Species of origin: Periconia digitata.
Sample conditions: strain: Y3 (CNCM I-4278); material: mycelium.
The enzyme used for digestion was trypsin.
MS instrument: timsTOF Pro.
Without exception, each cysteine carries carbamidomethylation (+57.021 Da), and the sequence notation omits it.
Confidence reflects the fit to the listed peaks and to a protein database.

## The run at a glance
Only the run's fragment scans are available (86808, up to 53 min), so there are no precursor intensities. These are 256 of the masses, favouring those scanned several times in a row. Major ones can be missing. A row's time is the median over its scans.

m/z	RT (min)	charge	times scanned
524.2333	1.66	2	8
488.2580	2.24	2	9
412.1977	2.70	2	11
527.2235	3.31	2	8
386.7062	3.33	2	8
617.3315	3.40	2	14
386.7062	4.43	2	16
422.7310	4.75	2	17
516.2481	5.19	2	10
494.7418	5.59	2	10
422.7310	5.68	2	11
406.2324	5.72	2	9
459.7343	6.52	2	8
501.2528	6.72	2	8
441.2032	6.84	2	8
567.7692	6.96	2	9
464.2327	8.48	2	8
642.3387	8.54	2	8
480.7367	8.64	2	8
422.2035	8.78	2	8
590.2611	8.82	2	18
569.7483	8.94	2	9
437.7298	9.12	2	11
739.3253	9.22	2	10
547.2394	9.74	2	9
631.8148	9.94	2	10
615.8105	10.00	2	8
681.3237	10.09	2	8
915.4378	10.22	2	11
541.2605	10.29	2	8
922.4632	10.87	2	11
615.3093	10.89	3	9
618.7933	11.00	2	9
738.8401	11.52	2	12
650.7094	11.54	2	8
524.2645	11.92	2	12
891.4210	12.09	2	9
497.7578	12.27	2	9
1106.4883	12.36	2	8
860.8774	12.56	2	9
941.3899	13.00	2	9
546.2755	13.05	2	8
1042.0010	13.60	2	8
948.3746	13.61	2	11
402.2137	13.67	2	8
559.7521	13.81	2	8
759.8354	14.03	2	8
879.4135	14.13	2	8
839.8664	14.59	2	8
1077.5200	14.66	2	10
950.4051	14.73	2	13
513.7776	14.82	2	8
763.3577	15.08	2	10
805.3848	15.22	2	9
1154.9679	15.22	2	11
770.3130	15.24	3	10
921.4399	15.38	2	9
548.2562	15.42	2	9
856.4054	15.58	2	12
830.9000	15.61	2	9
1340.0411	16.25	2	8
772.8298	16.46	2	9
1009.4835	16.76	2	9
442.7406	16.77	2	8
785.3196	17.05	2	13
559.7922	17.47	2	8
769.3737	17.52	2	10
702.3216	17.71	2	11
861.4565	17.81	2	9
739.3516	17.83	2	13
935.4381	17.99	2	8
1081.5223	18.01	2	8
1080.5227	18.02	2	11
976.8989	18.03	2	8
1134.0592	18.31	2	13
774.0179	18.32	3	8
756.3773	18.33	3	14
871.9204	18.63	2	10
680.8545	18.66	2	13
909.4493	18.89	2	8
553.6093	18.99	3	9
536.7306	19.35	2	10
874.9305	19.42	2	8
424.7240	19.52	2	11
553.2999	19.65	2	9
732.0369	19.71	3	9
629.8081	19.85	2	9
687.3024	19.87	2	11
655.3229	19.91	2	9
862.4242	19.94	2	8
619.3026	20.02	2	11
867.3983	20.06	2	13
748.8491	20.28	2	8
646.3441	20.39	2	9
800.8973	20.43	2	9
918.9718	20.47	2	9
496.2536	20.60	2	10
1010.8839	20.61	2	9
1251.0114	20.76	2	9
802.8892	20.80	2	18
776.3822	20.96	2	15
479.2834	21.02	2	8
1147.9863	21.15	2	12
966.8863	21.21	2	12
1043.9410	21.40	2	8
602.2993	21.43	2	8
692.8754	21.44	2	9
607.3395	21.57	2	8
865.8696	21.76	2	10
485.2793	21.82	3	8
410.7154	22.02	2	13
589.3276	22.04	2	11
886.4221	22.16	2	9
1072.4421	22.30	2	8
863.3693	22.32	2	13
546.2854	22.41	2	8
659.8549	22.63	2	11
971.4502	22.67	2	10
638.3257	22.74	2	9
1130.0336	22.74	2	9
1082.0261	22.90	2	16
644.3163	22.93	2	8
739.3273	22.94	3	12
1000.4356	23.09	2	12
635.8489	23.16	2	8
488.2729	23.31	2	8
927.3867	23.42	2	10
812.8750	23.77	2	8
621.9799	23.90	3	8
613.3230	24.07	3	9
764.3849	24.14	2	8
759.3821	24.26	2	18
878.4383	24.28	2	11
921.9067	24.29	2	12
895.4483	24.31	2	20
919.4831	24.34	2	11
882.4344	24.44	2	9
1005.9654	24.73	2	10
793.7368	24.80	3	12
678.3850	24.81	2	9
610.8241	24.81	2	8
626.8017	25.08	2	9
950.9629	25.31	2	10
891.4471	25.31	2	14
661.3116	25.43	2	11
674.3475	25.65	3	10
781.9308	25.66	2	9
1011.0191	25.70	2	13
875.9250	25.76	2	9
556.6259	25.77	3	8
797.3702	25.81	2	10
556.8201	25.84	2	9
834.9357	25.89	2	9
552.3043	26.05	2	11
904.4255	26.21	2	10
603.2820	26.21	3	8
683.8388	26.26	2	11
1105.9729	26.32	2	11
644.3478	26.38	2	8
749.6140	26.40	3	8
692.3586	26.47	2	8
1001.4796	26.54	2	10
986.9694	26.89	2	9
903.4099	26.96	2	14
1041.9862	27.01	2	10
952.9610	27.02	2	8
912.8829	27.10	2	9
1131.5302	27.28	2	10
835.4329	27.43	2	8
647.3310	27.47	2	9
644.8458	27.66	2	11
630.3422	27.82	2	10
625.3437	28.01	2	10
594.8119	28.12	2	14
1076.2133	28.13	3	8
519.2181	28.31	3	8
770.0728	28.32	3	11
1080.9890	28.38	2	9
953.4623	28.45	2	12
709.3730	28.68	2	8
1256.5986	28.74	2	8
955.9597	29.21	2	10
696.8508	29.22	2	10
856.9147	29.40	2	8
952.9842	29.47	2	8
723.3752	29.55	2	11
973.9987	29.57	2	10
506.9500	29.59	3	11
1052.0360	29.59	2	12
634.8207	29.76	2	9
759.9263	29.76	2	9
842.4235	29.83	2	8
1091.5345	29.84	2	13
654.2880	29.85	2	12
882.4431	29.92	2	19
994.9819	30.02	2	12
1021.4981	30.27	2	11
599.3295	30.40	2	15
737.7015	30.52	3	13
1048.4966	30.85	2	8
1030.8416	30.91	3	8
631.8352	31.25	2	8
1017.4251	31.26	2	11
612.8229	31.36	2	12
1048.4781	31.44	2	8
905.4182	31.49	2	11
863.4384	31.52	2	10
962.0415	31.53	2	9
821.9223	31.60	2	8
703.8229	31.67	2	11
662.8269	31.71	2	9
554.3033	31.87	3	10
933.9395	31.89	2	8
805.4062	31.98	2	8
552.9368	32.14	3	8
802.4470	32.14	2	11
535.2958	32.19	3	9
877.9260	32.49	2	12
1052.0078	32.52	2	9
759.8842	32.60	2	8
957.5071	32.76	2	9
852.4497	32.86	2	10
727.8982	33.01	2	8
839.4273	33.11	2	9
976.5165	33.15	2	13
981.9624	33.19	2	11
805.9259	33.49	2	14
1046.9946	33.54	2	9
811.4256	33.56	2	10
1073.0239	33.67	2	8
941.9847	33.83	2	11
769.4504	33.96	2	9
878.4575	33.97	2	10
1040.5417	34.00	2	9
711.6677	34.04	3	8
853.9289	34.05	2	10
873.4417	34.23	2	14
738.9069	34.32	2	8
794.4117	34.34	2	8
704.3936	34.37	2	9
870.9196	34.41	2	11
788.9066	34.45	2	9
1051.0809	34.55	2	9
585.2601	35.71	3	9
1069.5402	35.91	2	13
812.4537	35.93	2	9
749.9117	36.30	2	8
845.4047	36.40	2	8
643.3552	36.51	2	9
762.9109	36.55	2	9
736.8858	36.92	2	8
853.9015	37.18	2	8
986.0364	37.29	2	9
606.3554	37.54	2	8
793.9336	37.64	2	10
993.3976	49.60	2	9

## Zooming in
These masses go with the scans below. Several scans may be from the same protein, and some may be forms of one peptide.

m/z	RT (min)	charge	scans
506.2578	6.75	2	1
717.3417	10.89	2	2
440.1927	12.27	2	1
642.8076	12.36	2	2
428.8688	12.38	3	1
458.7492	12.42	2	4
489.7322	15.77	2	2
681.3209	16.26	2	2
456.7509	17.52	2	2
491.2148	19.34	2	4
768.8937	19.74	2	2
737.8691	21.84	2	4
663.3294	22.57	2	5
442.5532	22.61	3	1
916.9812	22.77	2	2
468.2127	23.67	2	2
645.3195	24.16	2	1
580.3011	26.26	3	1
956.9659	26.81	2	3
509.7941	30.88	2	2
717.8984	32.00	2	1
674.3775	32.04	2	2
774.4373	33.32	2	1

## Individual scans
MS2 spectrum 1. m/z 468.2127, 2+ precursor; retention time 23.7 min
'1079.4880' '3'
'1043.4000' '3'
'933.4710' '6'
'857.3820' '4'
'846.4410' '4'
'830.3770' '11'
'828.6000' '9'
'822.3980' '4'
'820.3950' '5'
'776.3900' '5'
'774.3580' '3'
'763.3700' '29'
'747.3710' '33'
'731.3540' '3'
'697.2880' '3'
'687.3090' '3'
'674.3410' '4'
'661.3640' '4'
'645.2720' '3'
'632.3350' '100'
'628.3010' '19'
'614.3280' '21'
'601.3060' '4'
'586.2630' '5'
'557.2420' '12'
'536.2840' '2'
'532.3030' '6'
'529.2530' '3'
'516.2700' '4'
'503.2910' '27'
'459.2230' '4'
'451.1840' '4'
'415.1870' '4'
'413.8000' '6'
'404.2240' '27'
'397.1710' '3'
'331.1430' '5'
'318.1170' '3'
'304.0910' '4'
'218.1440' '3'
Fragment ions: y2 (218.1440), y3 (404.2240), y4 (503.2910), y5 (632.3350), y6 (763.3700), y7 (820.3950), b3 (304.0910), y5-H2O (614.3280)
Best match: DGMEVWAK (confidence 0.99)
Protein: Uncharacterized protein (PDIGIT_LOCUS2303, A0A9W4XEZ2)

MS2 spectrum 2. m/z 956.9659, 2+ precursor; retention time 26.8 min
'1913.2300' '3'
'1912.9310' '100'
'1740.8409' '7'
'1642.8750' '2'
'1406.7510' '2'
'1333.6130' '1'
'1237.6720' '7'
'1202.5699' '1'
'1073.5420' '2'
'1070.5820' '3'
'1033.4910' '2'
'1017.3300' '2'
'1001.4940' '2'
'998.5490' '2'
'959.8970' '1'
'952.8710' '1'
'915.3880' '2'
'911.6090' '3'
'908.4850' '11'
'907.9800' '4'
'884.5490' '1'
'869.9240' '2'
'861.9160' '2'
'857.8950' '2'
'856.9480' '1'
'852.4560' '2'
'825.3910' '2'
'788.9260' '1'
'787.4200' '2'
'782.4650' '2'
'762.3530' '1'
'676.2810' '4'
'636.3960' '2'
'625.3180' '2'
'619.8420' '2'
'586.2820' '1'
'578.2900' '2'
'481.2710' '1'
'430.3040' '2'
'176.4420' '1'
Fragment ions: y4 (430.3040), y8 (782.4650), y10 (998.5490), y13 (1237.6720), y17++ (787.4200), y18 (1740.8409), b7 (676.2810), b10 (915.3880), y18-H3PO4 (1642.8750), y18-H2O++ (861.9160), b7-H3PO4 (578.2900), b12-H3PO4 (1033.4910), prec-H3PO4++ (907.9800), prec (1912.9310)
Best match: TAS(+79.97)PAPAPAASEPAPSLVAK (confidence 0.75)
Protein: Uncharacterized protein (PDIGIT_LOCUS2303, A0A9W4XEZ2), if the peptide is right

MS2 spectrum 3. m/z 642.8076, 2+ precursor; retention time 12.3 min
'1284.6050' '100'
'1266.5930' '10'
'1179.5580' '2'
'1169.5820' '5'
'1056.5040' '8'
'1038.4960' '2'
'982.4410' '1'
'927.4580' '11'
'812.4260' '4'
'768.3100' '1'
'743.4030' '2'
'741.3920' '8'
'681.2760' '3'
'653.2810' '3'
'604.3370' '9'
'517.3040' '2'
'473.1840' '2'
Fragment ions: y4 (517.3040), y5 (604.3370), y6 (741.3920), y7 (812.4260), y8 (927.4580), y9 (1056.5040), y10 (1169.5820), b4 (473.1840), b6 (681.2760), b7 (768.3100), b9 (982.4410), y9-H2O (1038.4960), a6 (653.2810), prec (1284.6050)
Best match: DLEDAHSTLQR (confidence 0.99)
Protein: Uncharacterized protein (PDIGIT_LOCUS2303, A0A9W4XEZ2)

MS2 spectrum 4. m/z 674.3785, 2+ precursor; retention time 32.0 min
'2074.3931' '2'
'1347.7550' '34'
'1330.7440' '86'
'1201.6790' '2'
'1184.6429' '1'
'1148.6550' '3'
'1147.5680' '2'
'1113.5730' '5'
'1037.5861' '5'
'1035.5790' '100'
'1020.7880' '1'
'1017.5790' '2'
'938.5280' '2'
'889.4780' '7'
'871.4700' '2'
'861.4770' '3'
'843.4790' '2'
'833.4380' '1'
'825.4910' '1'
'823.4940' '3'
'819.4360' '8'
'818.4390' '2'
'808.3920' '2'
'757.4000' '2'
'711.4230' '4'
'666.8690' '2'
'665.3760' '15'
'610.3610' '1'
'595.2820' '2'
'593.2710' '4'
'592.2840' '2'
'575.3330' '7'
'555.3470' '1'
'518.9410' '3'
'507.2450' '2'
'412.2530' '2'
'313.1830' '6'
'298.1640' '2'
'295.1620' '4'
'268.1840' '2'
Fragment ions: y7 (823.4940), y7++ (412.2530), y8 (938.5280), y9 (1035.5790), y10 (1148.6550), y11++ (610.3610), b3 (313.1830), b11 (1201.6790), y5-H2O (555.3470), y9-H2O (1017.5790), b5-H2O (507.2450), b7-H2O (757.4000), b10-NH3 (1113.5730), b11-NH3 (1184.6429), prec-H2O++ (665.3760), prec (1347.7550)
Best match: QAIPDLHELLAK (confidence 0.99)
Protein: Uncharacterized protein (PDIGIT_LOCUS2303, A0A9W4XEZ2)

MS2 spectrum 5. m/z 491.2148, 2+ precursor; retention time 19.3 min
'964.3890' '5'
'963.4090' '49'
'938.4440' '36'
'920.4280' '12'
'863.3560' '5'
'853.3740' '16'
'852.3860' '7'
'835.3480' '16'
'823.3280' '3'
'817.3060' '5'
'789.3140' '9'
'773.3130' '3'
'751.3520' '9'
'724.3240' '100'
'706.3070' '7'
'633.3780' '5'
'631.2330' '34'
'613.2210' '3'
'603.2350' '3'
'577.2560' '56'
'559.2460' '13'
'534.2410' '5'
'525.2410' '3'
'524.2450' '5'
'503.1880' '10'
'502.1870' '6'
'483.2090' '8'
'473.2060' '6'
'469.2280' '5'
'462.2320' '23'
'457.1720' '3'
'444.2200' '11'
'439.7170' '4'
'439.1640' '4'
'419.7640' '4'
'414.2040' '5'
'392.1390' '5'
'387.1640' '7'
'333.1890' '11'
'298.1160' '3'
Fragment ions: y2 (333.1890), y3 (462.2320), y4 (577.2560), y5 (724.3240), y6 (853.3740), y3-H2O (444.2200), y4-H2O (559.2460), y5-H2O (706.3070), y6-H2O (835.3480), b3-H2O (387.1640), b4-H2O (502.1870), b5-H2O (631.2330), b6-H2O (817.3060), internal EFD (392.1390)
Best match: QEFDEWK (confidence 0.98)
Protein: Uncharacterized protein (PDIGIT_LOCUS2303, A0A9W4XEZ2)

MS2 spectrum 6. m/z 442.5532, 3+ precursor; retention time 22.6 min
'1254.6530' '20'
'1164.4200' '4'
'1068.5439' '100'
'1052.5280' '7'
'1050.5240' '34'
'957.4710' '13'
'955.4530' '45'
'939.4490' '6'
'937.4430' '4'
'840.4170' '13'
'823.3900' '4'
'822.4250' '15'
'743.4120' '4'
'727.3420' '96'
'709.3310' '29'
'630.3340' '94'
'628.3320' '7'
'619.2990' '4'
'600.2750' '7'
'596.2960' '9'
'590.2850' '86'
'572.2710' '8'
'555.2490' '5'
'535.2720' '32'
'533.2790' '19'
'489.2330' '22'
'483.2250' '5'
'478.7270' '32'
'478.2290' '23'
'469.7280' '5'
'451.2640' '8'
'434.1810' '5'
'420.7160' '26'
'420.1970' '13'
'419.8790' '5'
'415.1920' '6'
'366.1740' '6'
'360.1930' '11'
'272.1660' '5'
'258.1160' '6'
Fragment ions: y3 (360.1930), y4 (489.2330), y5 (590.2850), y6 (727.3420), y7 (840.4170), y7++ (420.7160), y8 (955.4530), y8++ (478.2290), y9 (1068.5439), y5-H2O (572.2710), y6-H2O (709.3310), y7-H2O (822.4250), y7-NH3 (823.3900), y8-H2O (937.4430), y9-H2O (1050.5240), y10-NH3++ (619.2990), internal DLH (366.1740), internal WID (415.1920)
Best match: AWIDLHTEANR (confidence 0.99)
Protein: Uncharacterized protein (PDIGIT_LOCUS2303, A0A9W4XEZ2)
Looks chimeric with: AALPLGGMR (2+), giving y4 (420.1970), y5 (533.2790), y6 (630.3340), y7 (743.4120)

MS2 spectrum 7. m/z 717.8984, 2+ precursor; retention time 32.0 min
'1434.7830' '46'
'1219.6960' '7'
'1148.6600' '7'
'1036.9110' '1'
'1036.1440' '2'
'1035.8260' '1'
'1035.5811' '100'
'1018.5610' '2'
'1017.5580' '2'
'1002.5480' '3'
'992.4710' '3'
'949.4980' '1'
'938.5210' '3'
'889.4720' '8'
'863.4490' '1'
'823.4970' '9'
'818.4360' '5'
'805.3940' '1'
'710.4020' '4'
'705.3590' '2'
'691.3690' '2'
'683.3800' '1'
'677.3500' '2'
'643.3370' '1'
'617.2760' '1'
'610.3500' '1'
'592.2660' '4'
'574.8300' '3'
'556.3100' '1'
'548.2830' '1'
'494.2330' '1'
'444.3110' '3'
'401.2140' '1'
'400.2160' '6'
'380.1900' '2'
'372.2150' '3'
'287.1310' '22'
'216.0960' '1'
Against scan 4, this peptide measures about 87.04 Da heavier. Shared peaks include that scan's y7, y8, y9, y10 and y11++. Shifted by that mass: scan 4's b3 to 400.2160 (b4 here).
Fragment ions: y4 (444.3110), y7 (823.4970), y8 (938.5210), y9 (1035.5811), y10 (1148.6600), y10++ (574.8300), y11 (1219.6960), y11++ (610.3500), b2 (216.0960), b3 (287.1310), b4 (400.2160), y9-H2O (1017.5580), prec (1434.7830), internal LHE (380.1900), internal PDLHE (592.2660), y9-H2O 13C (1018.5610)
Best match: SQAIPDLHELLAK (confidence 0.99)
Protein: Uncharacterized protein (PDIGIT_LOCUS2303, A0A9W4XEZ2)

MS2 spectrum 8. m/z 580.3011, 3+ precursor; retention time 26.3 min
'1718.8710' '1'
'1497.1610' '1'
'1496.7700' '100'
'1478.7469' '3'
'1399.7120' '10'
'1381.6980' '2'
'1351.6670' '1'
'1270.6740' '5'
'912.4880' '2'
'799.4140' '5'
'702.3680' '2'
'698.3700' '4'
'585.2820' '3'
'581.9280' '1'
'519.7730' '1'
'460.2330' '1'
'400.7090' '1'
Fragment ions: y4 (460.2330), y6 (702.3680), y7 (799.4140), y8 (912.4880), y11 (1270.6740), y12 (1399.7120), y13 (1496.7700), y12-H2O (1381.6980), y13-H2O (1478.7469), internal PEETK (585.2820)
Best match: EIPEETKLPELSPEK (confidence 0.99)
Protein: Uncharacterized protein (PDIGIT_LOCUS2303, A0A9W4XEZ2)

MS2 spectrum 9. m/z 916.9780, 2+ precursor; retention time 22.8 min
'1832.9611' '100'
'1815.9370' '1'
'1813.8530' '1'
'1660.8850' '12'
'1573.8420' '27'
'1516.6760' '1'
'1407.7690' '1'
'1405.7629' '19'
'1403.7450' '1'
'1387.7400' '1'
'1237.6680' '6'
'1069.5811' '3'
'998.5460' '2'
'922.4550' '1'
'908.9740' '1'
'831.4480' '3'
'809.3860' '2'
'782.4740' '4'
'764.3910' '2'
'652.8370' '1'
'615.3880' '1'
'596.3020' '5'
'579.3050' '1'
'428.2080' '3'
Fragment ions: y8 (782.4740), y10 (998.5460), y11 (1069.5811), y13 (1237.6680), y15 (1405.7629), y17 (1573.8420), y18 (1660.8850), b5 (428.2080), b7 (596.3020), b9 (764.3910), b11 (922.4550), y15-H2O (1387.7400), prec (1832.9611)
Best match: TASPAPAPAASEPAPSLVAK (confidence 0.90)
Protein: Uncharacterized protein (PDIGIT_LOCUS2303, A0A9W4XEZ2)

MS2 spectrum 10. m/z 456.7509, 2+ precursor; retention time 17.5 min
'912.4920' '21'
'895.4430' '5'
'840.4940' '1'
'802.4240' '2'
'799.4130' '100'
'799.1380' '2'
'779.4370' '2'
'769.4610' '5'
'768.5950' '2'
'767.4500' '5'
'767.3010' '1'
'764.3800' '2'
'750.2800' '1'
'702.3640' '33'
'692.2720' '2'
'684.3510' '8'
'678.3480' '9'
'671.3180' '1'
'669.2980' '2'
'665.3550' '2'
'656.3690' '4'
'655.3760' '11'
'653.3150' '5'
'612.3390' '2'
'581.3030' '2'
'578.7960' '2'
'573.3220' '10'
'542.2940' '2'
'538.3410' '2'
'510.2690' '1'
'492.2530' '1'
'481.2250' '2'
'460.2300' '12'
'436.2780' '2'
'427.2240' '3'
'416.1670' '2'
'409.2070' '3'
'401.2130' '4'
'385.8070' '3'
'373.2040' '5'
Compared with scan 8, this peptide measures about 826.39 Da lighter. Recurring here: that scan's y6 and y7. Moved by the same mass: scan 8's y12 to 573.3220 (y5 here).
Fragment ions: y3 (373.2040), y5 (573.3220), y6 (702.3640), y7 (799.4130), y6-H2O (684.3510), internal PELSPE (653.3150)
Best match: LPELSPEK (confidence 0.90)
Protein: Uncharacterized protein (PDIGIT_LOCUS2303, A0A9W4XEZ2)

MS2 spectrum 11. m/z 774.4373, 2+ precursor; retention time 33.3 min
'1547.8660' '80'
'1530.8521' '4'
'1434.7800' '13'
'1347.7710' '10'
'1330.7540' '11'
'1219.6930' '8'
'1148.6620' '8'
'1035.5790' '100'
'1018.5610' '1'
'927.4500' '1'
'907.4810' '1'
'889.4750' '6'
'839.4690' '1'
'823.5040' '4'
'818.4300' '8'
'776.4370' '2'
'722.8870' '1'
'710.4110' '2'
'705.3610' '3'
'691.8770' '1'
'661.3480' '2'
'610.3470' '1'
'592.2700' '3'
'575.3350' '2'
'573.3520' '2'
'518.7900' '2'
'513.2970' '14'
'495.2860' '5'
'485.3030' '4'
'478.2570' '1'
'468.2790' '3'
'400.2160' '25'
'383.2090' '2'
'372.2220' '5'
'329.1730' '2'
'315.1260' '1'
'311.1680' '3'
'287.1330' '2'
Against scan 7, the neutral mass is about 113.08 Da heavier. Recurring here: that scan's y7, y9, y10 and y11. Moved by the same mass: that scan's b2 to 329.1730 (b3 here), b3 to 400.2160 (b4 here), b4 to 513.2970 (b5 here).
Fragment ions: y5 (573.3520), y6 (710.4110), y7 (823.5040), y9 (1035.5790), y10 (1148.6620), y11 (1219.6930), y12 (1347.7710), y13 (1434.7800), b3 (329.1730), b4 (400.2160), b5 (513.2970), b6 (610.3470), b12 (1330.7540), y9-NH3 (1018.5610), b3-H2O (311.1680), b5-H2O (495.2860), a4 (372.2220), a5 (485.3030), prec (1547.8660), internal SQA (287.1330), internal PDLHE (592.2700)
Best match: ISQAIPDLHELLAK (confidence 0.99)
Protein: Uncharacterized protein (PDIGIT_LOCUS2303, A0A9W4XEZ2)

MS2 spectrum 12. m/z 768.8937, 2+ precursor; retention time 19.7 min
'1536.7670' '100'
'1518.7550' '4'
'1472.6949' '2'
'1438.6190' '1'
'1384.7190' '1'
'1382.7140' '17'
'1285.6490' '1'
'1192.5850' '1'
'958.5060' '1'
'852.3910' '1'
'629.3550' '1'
Fragment ions: y6 (629.3550), y9 (958.5060), y12 (1285.6490), y13 (1382.7140)
Best match: GPPPTEESLPSVQAK (confidence 0.90)
Protein: Uncharacterized protein (PDIGIT_LOCUS2303, A0A9W4XEZ2)

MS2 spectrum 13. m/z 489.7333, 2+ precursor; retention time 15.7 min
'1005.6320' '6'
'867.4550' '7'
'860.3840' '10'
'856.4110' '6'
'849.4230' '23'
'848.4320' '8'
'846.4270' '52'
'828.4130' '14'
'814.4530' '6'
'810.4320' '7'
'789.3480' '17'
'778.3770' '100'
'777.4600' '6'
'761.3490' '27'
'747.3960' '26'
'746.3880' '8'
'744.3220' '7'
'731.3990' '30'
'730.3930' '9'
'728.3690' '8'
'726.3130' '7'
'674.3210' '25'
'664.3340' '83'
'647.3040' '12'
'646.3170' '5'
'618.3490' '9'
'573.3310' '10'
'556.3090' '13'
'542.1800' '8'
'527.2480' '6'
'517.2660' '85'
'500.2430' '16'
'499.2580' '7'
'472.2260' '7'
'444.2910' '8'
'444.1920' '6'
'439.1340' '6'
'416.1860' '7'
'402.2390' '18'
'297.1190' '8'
Fragment ions: y3 (402.2390), y4 (517.2660), y5 (664.3340), y6 (778.3770), y7 (849.4230), y4-H2O (499.2580), y4-NH3 (500.2430), y5-H2O (646.3170), y5-NH3 (647.3040), y6-NH3 (761.3490), b3-H2O (297.1190)
Best match: EANFDNLR (confidence 0.99)
Protein: Uncharacterized protein (PDIGIT_LOCUS2303, A0A9W4XEZ2)

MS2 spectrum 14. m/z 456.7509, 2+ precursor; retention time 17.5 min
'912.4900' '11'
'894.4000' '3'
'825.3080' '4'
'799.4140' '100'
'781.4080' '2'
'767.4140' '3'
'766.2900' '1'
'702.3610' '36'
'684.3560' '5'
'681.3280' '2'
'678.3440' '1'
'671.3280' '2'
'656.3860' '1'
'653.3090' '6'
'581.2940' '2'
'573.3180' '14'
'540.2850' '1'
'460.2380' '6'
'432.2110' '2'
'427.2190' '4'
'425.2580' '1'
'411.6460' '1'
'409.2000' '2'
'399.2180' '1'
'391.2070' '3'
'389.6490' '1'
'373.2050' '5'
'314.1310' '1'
Same precursor as scan 10 and at about the same time. The peaks in common include that scan's y3, y5, y6 and y7.
Fragment ions: y3 (373.2050), y4 (460.2380), y5 (573.3180), y6 (702.3610), y7 (799.4140), y6-H2O (684.3560), y7-H2O (781.4080), y7-H2O++ (391.2070), prec (912.4900), internal SPE (314.1310), internal PELSPE (653.3090)
Best match: LPELSPEK (confidence 0.99)
Protein: Uncharacterized protein (PDIGIT_LOCUS2303, A0A9W4XEZ2)

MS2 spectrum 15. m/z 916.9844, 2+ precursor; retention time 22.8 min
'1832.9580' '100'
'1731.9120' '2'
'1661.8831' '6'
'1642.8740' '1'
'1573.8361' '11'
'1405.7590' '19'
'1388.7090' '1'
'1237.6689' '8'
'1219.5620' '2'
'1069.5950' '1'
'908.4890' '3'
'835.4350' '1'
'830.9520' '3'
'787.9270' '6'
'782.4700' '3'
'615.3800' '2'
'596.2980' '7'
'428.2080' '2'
The same precursor as scan 9 and at about the same time. The peaks in common include that scan's b5, b7, y8, y11, y13, y15 and y17.
Fragment ions: y8 (782.4700), y11 (1069.5950), y13 (1237.6689), y15 (1405.7590), y17 (1573.8361), y18++ (830.9520), y19 (1731.9120), b5 (428.2080), b7 (596.2980), b10 (835.4350), b14 (1219.5620), y15-NH3 (1388.7090), y18-H2O (1642.8740), prec-NH3++ (908.4890), prec (1832.9580)
Best match: TASPAPAPAASEPAPSLVAK (confidence 0.90)
Protein: Uncharacterized protein (PDIGIT_LOCUS2303, A0A9W4XEZ2)

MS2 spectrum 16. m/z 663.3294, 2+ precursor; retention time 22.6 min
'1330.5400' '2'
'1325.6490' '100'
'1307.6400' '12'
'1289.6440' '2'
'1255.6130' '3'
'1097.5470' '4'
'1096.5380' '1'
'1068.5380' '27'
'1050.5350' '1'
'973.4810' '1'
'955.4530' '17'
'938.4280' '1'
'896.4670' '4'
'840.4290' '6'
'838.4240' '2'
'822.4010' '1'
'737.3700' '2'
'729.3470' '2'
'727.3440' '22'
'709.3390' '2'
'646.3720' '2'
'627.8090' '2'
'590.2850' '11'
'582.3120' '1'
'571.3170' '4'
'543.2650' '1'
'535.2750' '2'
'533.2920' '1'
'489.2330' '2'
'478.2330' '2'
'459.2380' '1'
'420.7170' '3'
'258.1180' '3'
The same neutral mass as scan 6, in a different charge state and at about the same time. Shared peaks include scan 6's y4, y5, y6, y7, y7++, y8, y8++ and y9.
Fragment ions: y4 (489.2330), y5 (590.2850), y6 (727.3440), y7 (840.4290), y7++ (420.7170), y8 (955.4530), y8++ (478.2330), y9 (1068.5380), y10++ (627.8090), y6-H2O (709.3390), y8-NH3 (938.4280), y9-H2O (1050.5350), prec (1325.6490)
Best match: AWIDLHTEANR (confidence 0.99)
Protein: Uncharacterized protein (PDIGIT_LOCUS2303, A0A9W4XEZ2)
Looks chimeric with: EVAESYLGETVK (2+), giving y5 (533.2920), y6 (646.3720), y8 (896.4670), y10 (1096.5380)

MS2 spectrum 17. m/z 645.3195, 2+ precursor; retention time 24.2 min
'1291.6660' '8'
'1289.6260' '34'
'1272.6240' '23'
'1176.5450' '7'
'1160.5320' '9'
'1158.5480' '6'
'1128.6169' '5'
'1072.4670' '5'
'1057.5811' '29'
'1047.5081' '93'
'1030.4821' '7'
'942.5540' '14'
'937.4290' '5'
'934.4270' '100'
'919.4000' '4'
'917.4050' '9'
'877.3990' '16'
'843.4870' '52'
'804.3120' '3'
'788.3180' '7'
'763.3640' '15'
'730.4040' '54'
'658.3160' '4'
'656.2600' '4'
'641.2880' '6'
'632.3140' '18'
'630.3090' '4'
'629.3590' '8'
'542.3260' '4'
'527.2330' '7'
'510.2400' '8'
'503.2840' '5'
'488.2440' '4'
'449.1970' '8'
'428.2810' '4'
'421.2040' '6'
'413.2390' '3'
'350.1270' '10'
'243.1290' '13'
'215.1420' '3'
Fragment ions: y4 (503.2840), y5 (632.3140), y6 (763.3640), y7 (877.3990), y8 (934.4270), y9 (1047.5081), y10 (1176.5450), b2 (243.1290), b4 (413.2390), b6 (658.3160), y8-NH3 (917.4050), y9-NH3 (1030.4821), y10-H2O (1158.5480), b6-NH3 (641.2880), a2 (215.1420), prec (1289.6260)
Best match: LEIGNMEEQVK (confidence 0.99)
Protein: Uncharacterized protein (PDIGIT_LOCUS2303, A0A9W4XEZ2)

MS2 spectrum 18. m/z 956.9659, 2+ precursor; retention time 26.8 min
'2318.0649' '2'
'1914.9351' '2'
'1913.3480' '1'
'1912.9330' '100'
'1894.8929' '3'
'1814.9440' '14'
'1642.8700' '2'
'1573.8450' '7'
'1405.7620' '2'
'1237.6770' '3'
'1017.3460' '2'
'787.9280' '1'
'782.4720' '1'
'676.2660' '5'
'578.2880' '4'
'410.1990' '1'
Compared with scan 15, this peptide measures about 79.96 Da heavier. The peaks in common include scan 15's y8, y13, y15 and y17. Moved by the same mass: scan 15's b7 to 676.2660.
Fragment ions: y8 (782.4720), y13 (1237.6770), y15 (1405.7620), y17 (1573.8450), b7 (676.2660), y18-H3PO4 (1642.8700), b5-H3PO4 (410.1990), b7-H3PO4 (578.2880), prec (1912.9330)
Best match: TAS(+79.97)PAPAPAASEPAPSLVAK (confidence 0.80) / T(+79.97)ASPAPAPAASEPAPSLVAK (confidence 0.05)
The doubt is over which residue is modified.
Protein: Uncharacterized protein (PDIGIT_LOCUS2303, A0A9W4XEZ2)

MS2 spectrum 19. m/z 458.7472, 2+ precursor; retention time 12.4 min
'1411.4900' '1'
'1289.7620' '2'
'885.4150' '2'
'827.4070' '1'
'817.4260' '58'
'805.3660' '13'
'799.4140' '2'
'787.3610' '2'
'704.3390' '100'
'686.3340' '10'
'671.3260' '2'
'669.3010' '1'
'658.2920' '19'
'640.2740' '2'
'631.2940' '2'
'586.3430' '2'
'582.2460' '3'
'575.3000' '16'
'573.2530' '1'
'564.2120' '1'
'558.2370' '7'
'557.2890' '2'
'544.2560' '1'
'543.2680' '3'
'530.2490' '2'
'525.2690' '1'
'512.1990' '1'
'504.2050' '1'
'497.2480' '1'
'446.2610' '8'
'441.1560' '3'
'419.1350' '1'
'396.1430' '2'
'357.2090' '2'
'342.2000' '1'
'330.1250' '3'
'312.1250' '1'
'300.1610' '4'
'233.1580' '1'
Fragment ions: y4 (446.2610), y5 (575.3000), y6 (704.3390), y7 (817.4260), b3 (342.2000), b6 (671.3260), y3-H2O (357.2090), y5-H2O (557.2890), y6-H2O (686.3340), y7-H2O (799.4140), internal EEA (330.1250)
Best match: VLEEAEVK (confidence 0.99)
Protein: Uncharacterized protein (PDIGIT_LOCUS2303, A0A9W4XEZ2)

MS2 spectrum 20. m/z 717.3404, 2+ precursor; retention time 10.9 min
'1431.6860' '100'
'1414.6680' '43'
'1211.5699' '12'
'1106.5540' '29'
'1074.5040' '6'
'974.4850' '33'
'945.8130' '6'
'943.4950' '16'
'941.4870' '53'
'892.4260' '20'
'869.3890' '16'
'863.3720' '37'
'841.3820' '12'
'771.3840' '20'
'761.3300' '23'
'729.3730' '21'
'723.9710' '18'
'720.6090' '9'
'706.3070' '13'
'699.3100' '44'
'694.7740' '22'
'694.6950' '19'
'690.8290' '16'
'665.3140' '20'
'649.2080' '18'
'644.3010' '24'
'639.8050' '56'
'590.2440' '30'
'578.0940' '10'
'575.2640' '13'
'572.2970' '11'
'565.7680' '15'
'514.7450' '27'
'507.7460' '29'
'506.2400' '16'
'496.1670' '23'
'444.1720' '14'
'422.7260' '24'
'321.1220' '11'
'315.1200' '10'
Fragment ions: y8++ (422.7260), y9 (941.4870), b5 (590.2440), b8 (841.3820), y7-H2O (729.3730), y12-NH3++ (644.3010)
Best match: EEAYPPPGPPHSR (confidence 0.30)
Protein: Uncharacterized protein (PDIGIT_LOCUS2303, A0A9W4XEZ2), if the peptide is right

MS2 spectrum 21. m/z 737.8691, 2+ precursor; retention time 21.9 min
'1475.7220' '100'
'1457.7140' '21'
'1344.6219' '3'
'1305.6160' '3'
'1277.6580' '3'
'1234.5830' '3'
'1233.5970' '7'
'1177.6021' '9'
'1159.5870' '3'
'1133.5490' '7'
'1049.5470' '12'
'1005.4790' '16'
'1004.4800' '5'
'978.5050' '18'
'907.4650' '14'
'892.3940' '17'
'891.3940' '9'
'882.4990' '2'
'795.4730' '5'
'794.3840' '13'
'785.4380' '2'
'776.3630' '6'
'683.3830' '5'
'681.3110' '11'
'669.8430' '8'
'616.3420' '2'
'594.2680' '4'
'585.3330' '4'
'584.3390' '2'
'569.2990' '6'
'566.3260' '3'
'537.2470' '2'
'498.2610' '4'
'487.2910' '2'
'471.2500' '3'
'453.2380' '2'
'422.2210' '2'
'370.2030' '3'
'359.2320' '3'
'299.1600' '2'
Fragment ions: y4 (487.2910), y5 (616.3420), y6 (776.3630), y7 (891.3940), y8 (1004.4800), y10 (1233.5970), b5 (471.2500), b6 (584.3390), y12-NH3 (1344.6219), b5-H2O (453.2380), b6-H2O (566.3260)
Best match: LGATQLDCEQALR (confidence 0.90)
Protein: Uncharacterized protein (PDIGIT_LOCUS2303, A0A9W4XEZ2)

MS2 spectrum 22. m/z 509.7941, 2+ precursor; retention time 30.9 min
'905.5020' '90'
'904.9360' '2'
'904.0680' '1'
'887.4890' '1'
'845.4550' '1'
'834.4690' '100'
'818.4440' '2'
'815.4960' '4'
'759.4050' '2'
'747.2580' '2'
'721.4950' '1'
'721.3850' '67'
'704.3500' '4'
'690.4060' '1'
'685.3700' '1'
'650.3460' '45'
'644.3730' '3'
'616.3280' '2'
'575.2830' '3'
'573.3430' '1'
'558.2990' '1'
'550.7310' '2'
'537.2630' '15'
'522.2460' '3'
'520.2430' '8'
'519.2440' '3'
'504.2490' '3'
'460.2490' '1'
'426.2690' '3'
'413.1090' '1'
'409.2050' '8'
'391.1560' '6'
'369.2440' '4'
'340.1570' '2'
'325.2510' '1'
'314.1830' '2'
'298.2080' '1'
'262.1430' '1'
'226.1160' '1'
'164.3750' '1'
Fragment ions: y2 (262.1430), y3 (409.2050), y4 (537.2630), y5 (650.3460), y6 (721.3850), y7 (834.4690), y8 (905.5020), b3 (298.2080), b4 (369.2440), y4-H2O (519.2440), y4-NH3 (520.2430), y6-NH3 (704.3500), y8-H2O (887.4890), internal QFD (391.1560), internal LAIQ (426.2690), internal AIQF (460.2490)
Best match: IALAIQFDK (confidence 0.99)
Protein: Uncharacterized protein (PDIGIT_LOCUS2303, A0A9W4XEZ2)

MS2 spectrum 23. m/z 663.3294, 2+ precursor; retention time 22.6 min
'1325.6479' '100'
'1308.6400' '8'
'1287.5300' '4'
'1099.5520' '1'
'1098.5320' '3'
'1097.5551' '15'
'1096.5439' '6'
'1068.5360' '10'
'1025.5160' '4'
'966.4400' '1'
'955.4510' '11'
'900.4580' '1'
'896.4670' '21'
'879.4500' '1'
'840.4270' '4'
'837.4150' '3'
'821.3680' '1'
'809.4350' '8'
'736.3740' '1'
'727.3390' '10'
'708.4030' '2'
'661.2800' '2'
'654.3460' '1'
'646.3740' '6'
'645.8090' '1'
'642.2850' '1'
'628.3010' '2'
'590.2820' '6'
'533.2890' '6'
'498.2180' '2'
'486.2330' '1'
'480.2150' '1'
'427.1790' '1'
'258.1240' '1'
The same precursor as scan 16 and at about the same time. The peaks in common include that scan's y5, y6, y7, y8 and y9.
Fragment ions: y5 (590.2820), y6 (727.3390), y7 (840.4270), y8 (955.4510), y9 (1068.5360), b2 (258.1240), b4 (486.2330), b6 (736.3740), b7 (837.4150), prec (1325.6479)
Best match: AWIDLHTEANR (confidence 0.99)
Protein: Uncharacterized protein (PDIGIT_LOCUS2303, A0A9W4XEZ2)
Looks chimeric with: EVAESYLGETVK (2+), giving y5 (533.2890), y6 (646.3740), y7 (809.4350), y8 (896.4670), y10 (1096.5439)

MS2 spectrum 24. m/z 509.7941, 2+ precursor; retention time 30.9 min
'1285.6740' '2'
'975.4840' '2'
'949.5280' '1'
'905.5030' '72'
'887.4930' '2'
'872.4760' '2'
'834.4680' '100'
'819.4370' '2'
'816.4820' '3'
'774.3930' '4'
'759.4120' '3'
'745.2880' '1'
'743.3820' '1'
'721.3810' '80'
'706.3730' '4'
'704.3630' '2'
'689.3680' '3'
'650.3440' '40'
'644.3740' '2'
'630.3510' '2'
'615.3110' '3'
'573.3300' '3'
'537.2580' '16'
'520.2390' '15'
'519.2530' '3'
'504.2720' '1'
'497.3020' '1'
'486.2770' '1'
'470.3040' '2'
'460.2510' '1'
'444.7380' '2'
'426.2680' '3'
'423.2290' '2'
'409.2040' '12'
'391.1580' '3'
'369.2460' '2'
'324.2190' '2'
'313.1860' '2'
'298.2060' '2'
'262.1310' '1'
Same precursor as scan 22 and at about the same time. Recurring here: that scan's b3, b4, y3, y4, y5, y6, y7 and y8.
Fragment ions: y3 (409.2040), y4 (537.2580), y5 (650.3440), y6 (721.3810), y7 (834.4680), y8 (905.5030), b3 (298.2060), b4 (369.2460), b8 (872.4760), y4-H2O (519.2530), y4-NH3 (520.2390), y6-NH3 (704.3630), y8-H2O (887.4930), y8-NH3++ (444.7380), internal AIQ (313.1860), internal QFD (391.1580), internal LAIQ (426.2680), internal AIQF (460.2510)
Best match: IALAIQFDK (confidence 0.99)
Protein: Uncharacterized protein (PDIGIT_LOCUS2303, A0A9W4XEZ2)

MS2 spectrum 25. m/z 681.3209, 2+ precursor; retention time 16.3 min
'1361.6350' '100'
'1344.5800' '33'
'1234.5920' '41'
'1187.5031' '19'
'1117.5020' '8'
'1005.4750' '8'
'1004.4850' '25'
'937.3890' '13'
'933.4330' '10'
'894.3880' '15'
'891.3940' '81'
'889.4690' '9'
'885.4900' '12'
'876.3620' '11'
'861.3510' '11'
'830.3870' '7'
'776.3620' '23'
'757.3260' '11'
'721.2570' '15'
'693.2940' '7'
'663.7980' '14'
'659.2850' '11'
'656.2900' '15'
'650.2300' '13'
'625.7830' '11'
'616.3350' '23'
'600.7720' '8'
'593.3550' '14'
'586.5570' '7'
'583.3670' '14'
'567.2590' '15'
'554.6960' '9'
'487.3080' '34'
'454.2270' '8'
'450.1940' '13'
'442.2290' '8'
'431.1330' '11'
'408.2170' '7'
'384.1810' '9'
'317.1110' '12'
Relative to scan 21, this peptide measures about 113.10 Da lighter. Recurring here: that scan's y5, y6, y7 and y8.
Fragment ions: y4 (487.3080), y5 (616.3350), y6 (776.3620), y7 (891.3940), y8 (1004.4850), b5-NH3 (454.2270), prec (1361.6350), internal EQAL (442.2290)
Best match: GATQLDCEQALR (confidence 0.90)
Protein: Uncharacterized protein (PDIGIT_LOCUS2303, A0A9W4XEZ2)

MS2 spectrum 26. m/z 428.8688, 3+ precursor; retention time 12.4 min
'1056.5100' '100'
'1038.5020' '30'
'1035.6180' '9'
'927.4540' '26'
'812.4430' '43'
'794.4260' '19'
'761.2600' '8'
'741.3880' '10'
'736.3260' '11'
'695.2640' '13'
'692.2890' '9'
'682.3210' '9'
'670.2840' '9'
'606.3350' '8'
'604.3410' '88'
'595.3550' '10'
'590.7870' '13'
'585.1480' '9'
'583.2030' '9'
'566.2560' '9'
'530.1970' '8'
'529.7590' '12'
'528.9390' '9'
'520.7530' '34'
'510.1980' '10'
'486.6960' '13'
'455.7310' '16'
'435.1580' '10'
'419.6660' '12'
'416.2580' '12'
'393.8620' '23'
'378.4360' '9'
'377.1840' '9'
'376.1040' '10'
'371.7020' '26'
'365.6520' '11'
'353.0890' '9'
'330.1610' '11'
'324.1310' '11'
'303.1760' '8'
The same neutral mass as scan 3, at another charge and at about the same time. Shared peaks include that scan's y5, y6, y7, y8 and y9.
Fragment ions: y2 (303.1760), y3 (416.2580), y5 (604.3410), y6 (741.3880), y7 (812.4430), y8 (927.4540), y9 (1056.5100), y7-H2O (794.4260), y8-NH3++ (455.7310), y9-H2O (1038.5020), a3 (330.1610), internal DAH (324.1310)
Best match: DLEDAHSTLQR (confidence 0.90)
Protein: Uncharacterized protein (PDIGIT_LOCUS2303, A0A9W4XEZ2)

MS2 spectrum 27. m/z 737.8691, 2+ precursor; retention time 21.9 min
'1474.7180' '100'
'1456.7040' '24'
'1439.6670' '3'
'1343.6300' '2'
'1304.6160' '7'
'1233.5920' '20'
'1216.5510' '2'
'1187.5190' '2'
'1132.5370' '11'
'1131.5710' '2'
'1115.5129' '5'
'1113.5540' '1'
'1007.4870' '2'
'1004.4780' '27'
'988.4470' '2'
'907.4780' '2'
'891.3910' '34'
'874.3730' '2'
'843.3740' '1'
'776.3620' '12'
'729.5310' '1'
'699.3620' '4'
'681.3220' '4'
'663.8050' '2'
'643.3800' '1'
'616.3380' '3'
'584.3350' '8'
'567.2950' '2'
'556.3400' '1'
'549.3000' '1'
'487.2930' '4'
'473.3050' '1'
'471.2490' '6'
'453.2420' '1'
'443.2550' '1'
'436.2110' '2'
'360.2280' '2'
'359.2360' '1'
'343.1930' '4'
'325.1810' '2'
Same precursor as scan 21 and at about the same time. Shared peaks include that scan's b5, b6, y4, y5, y6, y7, y8 and y10.
Fragment ions: y3 (359.2360), y4 (487.2930), y5 (616.3380), y6 (776.3620), y7 (891.3910), y8 (1004.4780), y9 (1132.5370), y10 (1233.5920), y11 (1304.6160), y12++ (681.3220), b4 (343.1930), b5 (471.2490), b6 (584.3350), b7 (699.3620), b9 (988.4470), b11 (1187.5190), y7-NH3 (874.3730), y9-NH3 (1115.5129), y10-NH3 (1216.5510), y12-H2O (1343.6300), b4-H2O (325.1810), b5-H2O (453.2420), a5 (443.2550), a6 (556.3400), prec (1474.7180)
Best match: LGATQLDCEQALR (confidence 0.99)
Protein: Uncharacterized protein (PDIGIT_LOCUS2303, A0A9W4XEZ2)

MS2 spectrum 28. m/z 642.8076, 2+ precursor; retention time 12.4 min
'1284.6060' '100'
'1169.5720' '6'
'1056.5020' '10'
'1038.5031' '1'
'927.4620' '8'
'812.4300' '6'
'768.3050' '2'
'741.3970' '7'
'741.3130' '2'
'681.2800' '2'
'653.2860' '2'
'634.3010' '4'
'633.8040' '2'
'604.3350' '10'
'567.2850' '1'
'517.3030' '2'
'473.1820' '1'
Same precursor as scan 3 and at about the same time. Shared peaks include scan 3's b7, y4, y5, y6, y7, y8, y9 and y10.
Fragment ions: y4 (517.3030), y5 (604.3350), y6 (741.3970), y7 (812.4300), y8 (927.4620), y9 (1056.5020), y10 (1169.5720), b4 (473.1820), b6 (681.2800), b7 (768.3050), y9-H2O (1038.5031), a6 (653.2860), prec-H2O++ (633.8040), prec-NH3++ (634.3010), prec (1284.6060)
Best match: DLEDAHSTLQR (confidence 0.99)
Protein: Uncharacterized protein (PDIGIT_LOCUS2303, A0A9W4XEZ2)

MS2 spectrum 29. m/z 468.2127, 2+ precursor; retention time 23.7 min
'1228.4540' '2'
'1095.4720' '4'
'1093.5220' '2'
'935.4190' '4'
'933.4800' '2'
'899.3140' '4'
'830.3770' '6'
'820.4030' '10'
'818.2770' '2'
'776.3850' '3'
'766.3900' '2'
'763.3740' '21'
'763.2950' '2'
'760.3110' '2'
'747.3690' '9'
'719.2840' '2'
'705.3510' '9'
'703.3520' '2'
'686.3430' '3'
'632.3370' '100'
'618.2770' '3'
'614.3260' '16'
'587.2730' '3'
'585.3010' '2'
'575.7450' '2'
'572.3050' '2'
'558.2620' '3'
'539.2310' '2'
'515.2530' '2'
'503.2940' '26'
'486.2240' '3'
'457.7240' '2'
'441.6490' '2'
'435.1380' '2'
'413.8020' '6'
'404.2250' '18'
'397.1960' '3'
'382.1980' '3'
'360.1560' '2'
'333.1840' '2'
Same precursor as scan 1 and at about the same time. Shared peaks include that scan's y3, y4, y5, y6 and y7.
Fragment ions: y3 (404.2250), y4 (503.2940), y5 (632.3370), y6 (763.3740), y6++ (382.1980), y7 (820.4030), y5-H2O (614.3260), prec (935.4190), internal MEV (360.1560)
Best match: DGMEVWAK (confidence 0.99)
Protein: Uncharacterized protein (PDIGIT_LOCUS2303, A0A9W4XEZ2)

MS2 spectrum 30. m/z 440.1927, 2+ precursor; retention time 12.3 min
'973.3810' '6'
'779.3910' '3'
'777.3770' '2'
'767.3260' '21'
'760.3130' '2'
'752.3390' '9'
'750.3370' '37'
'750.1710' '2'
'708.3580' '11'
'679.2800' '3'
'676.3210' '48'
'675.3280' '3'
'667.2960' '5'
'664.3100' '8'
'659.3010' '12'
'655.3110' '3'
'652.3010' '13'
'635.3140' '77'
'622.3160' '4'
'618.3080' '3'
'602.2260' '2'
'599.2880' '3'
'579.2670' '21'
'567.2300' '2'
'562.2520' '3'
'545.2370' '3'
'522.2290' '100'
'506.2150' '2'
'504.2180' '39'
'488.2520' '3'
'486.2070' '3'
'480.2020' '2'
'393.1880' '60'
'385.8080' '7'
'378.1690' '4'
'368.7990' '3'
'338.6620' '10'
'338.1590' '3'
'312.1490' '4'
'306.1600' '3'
Fragment ions: y2 (306.1600), y3 (393.1880), y4 (522.2290), y5 (635.3140), y6 (750.3370), y4-H2O (504.2180)
Best match: EDIESMR (confidence 0.99)
Protein: Uncharacterized protein (PDIGIT_LOCUS2303, A0A9W4XEZ2)

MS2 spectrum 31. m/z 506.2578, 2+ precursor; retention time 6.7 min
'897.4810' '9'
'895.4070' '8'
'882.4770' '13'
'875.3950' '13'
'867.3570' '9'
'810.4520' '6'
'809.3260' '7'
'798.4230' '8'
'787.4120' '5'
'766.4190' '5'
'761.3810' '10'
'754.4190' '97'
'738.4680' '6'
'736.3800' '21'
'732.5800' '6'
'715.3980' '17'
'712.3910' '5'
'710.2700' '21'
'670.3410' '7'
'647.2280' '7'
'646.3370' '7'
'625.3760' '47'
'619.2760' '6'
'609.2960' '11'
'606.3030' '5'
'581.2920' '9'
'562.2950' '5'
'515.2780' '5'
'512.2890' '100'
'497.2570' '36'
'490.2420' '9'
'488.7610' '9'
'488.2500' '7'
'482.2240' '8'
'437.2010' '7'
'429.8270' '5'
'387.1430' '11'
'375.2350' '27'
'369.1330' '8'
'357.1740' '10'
Fragment ions: y3 (375.2350), y4 (512.2890), y5 (625.3760), y6 (754.4190), y7 (882.4770), b4-H2O (482.2240), b5-H2O (619.2760), prec-H2O++ (497.2570)
Best match: EQEIHSLR (confidence 0.99)
Protein: Uncharacterized protein (PDIGIT_LOCUS2303, A0A9W4XEZ2)

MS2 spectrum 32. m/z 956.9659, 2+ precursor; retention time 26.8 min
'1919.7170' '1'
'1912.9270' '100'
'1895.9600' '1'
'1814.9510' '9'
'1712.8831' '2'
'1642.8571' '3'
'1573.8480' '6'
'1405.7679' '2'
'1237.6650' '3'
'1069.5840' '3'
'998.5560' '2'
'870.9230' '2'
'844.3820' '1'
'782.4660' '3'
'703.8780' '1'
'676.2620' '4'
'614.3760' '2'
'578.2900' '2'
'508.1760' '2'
Relative to scan 15, this peptide measures about 79.96 Da heavier. The peaks in common include that scan's y8, y11, y13, y15 and y17. Moved by the same mass, divided by the ion's charge: that scan's b5 to 508.1760, b7 to 676.2620, y18++ to 870.9230.
Fragment ions: y6 (614.3760), y8 (782.4660), y10 (998.5560), y11 (1069.5840), y13 (1237.6650), y15 (1405.7679), y17 (1573.8480), y18++ (870.9230), b5 (508.1760), b7 (676.2620), y18-H3PO4 (1642.8571), b7-H3PO4 (578.2900), prec (1912.9270)
Best match: TAS(+79.97)PAPAPAASEPAPSLVAK (confidence 0.90)
Protein: Uncharacterized protein (PDIGIT_LOCUS2303, A0A9W4XEZ2)

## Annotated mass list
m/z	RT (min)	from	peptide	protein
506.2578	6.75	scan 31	EQEIHSLR	Uncharacterized protein (A0A9W4XEZ2)
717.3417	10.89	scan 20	EEAYPPPGPPHSR (only a guess)	Uncharacterized protein (A0A9W4XEZ2), if the peptide is right
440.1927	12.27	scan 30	EDIESMR	Uncharacterized protein (A0A9W4XEZ2)
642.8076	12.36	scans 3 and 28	DLEDAHSTLQR	Uncharacterized protein (A0A9W4XEZ2)
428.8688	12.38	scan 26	DLEDAHSTLQR	Uncharacterized protein (A0A9W4XEZ2)
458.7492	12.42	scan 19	VLEEAEVK	Uncharacterized protein (A0A9W4XEZ2)
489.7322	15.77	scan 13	EANFDNLR	Uncharacterized protein (A0A9W4XEZ2)
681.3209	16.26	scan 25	GATQLDCEQALR	Uncharacterized protein (A0A9W4XEZ2)
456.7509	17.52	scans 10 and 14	LPELSPEK	Uncharacterized protein (A0A9W4XEZ2)
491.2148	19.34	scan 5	QEFDEWK	Uncharacterized protein (A0A9W4XEZ2)
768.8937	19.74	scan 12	GPPPTEESLPSVQAK	Uncharacterized protein (A0A9W4XEZ2)
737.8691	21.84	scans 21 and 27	LGATQLDCEQALR	Uncharacterized protein (A0A9W4XEZ2)
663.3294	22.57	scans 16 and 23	AWIDLHTEANR	Uncharacterized protein (A0A9W4XEZ2)
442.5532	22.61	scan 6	AWIDLHTEANR	Uncharacterized protein (A0A9W4XEZ2)
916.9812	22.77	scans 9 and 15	TASPAPAPAASEPAPSLVAK	Uncharacterized protein (A0A9W4XEZ2)
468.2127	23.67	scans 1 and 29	DGMEVWAK	Uncharacterized protein (A0A9W4XEZ2)
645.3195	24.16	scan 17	LEIGNMEEQVK	Uncharacterized protein (A0A9W4XEZ2)
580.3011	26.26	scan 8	EIPEETKLPELSPEK	Uncharacterized protein (A0A9W4XEZ2)
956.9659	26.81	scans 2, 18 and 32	TAS(+79.97)PAPAPAASEPAPSLVAK	Uncharacterized protein (A0A9W4XEZ2)
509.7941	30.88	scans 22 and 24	IALAIQFDK	Uncharacterized protein (A0A9W4XEZ2)
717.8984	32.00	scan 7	SQAIPDLHELLAK	Uncharacterized protein (A0A9W4XEZ2)
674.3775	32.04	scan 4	QAIPDLHELLAK	Uncharacterized protein (A0A9W4XEZ2)
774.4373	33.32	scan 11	ISQAIPDLHELLAK	Uncharacterized protein (A0A9W4XEZ2)

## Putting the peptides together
- Scans 1, 3, 4, 5, 6, 7, 8, 9, 10, 11, 12, 13, 14, 15, 16, 17, 18, 19, 21, 22, 23, 24, 25, 26, 27, 28, 29, 30, 31 and 32: 19 peptides of Uncharacterized protein (PDIGIT_LOCUS2303, A0A9W4XEZ2). These scans cover residues 311-348, 412-431, 673-686, 716-723, 742-752, 788-798, 809-815, 827-835, 874-881, 888-900, 904-911, 922-928 and 952-962 of its 1756 residues. Scans 2 and 20 may belong here too.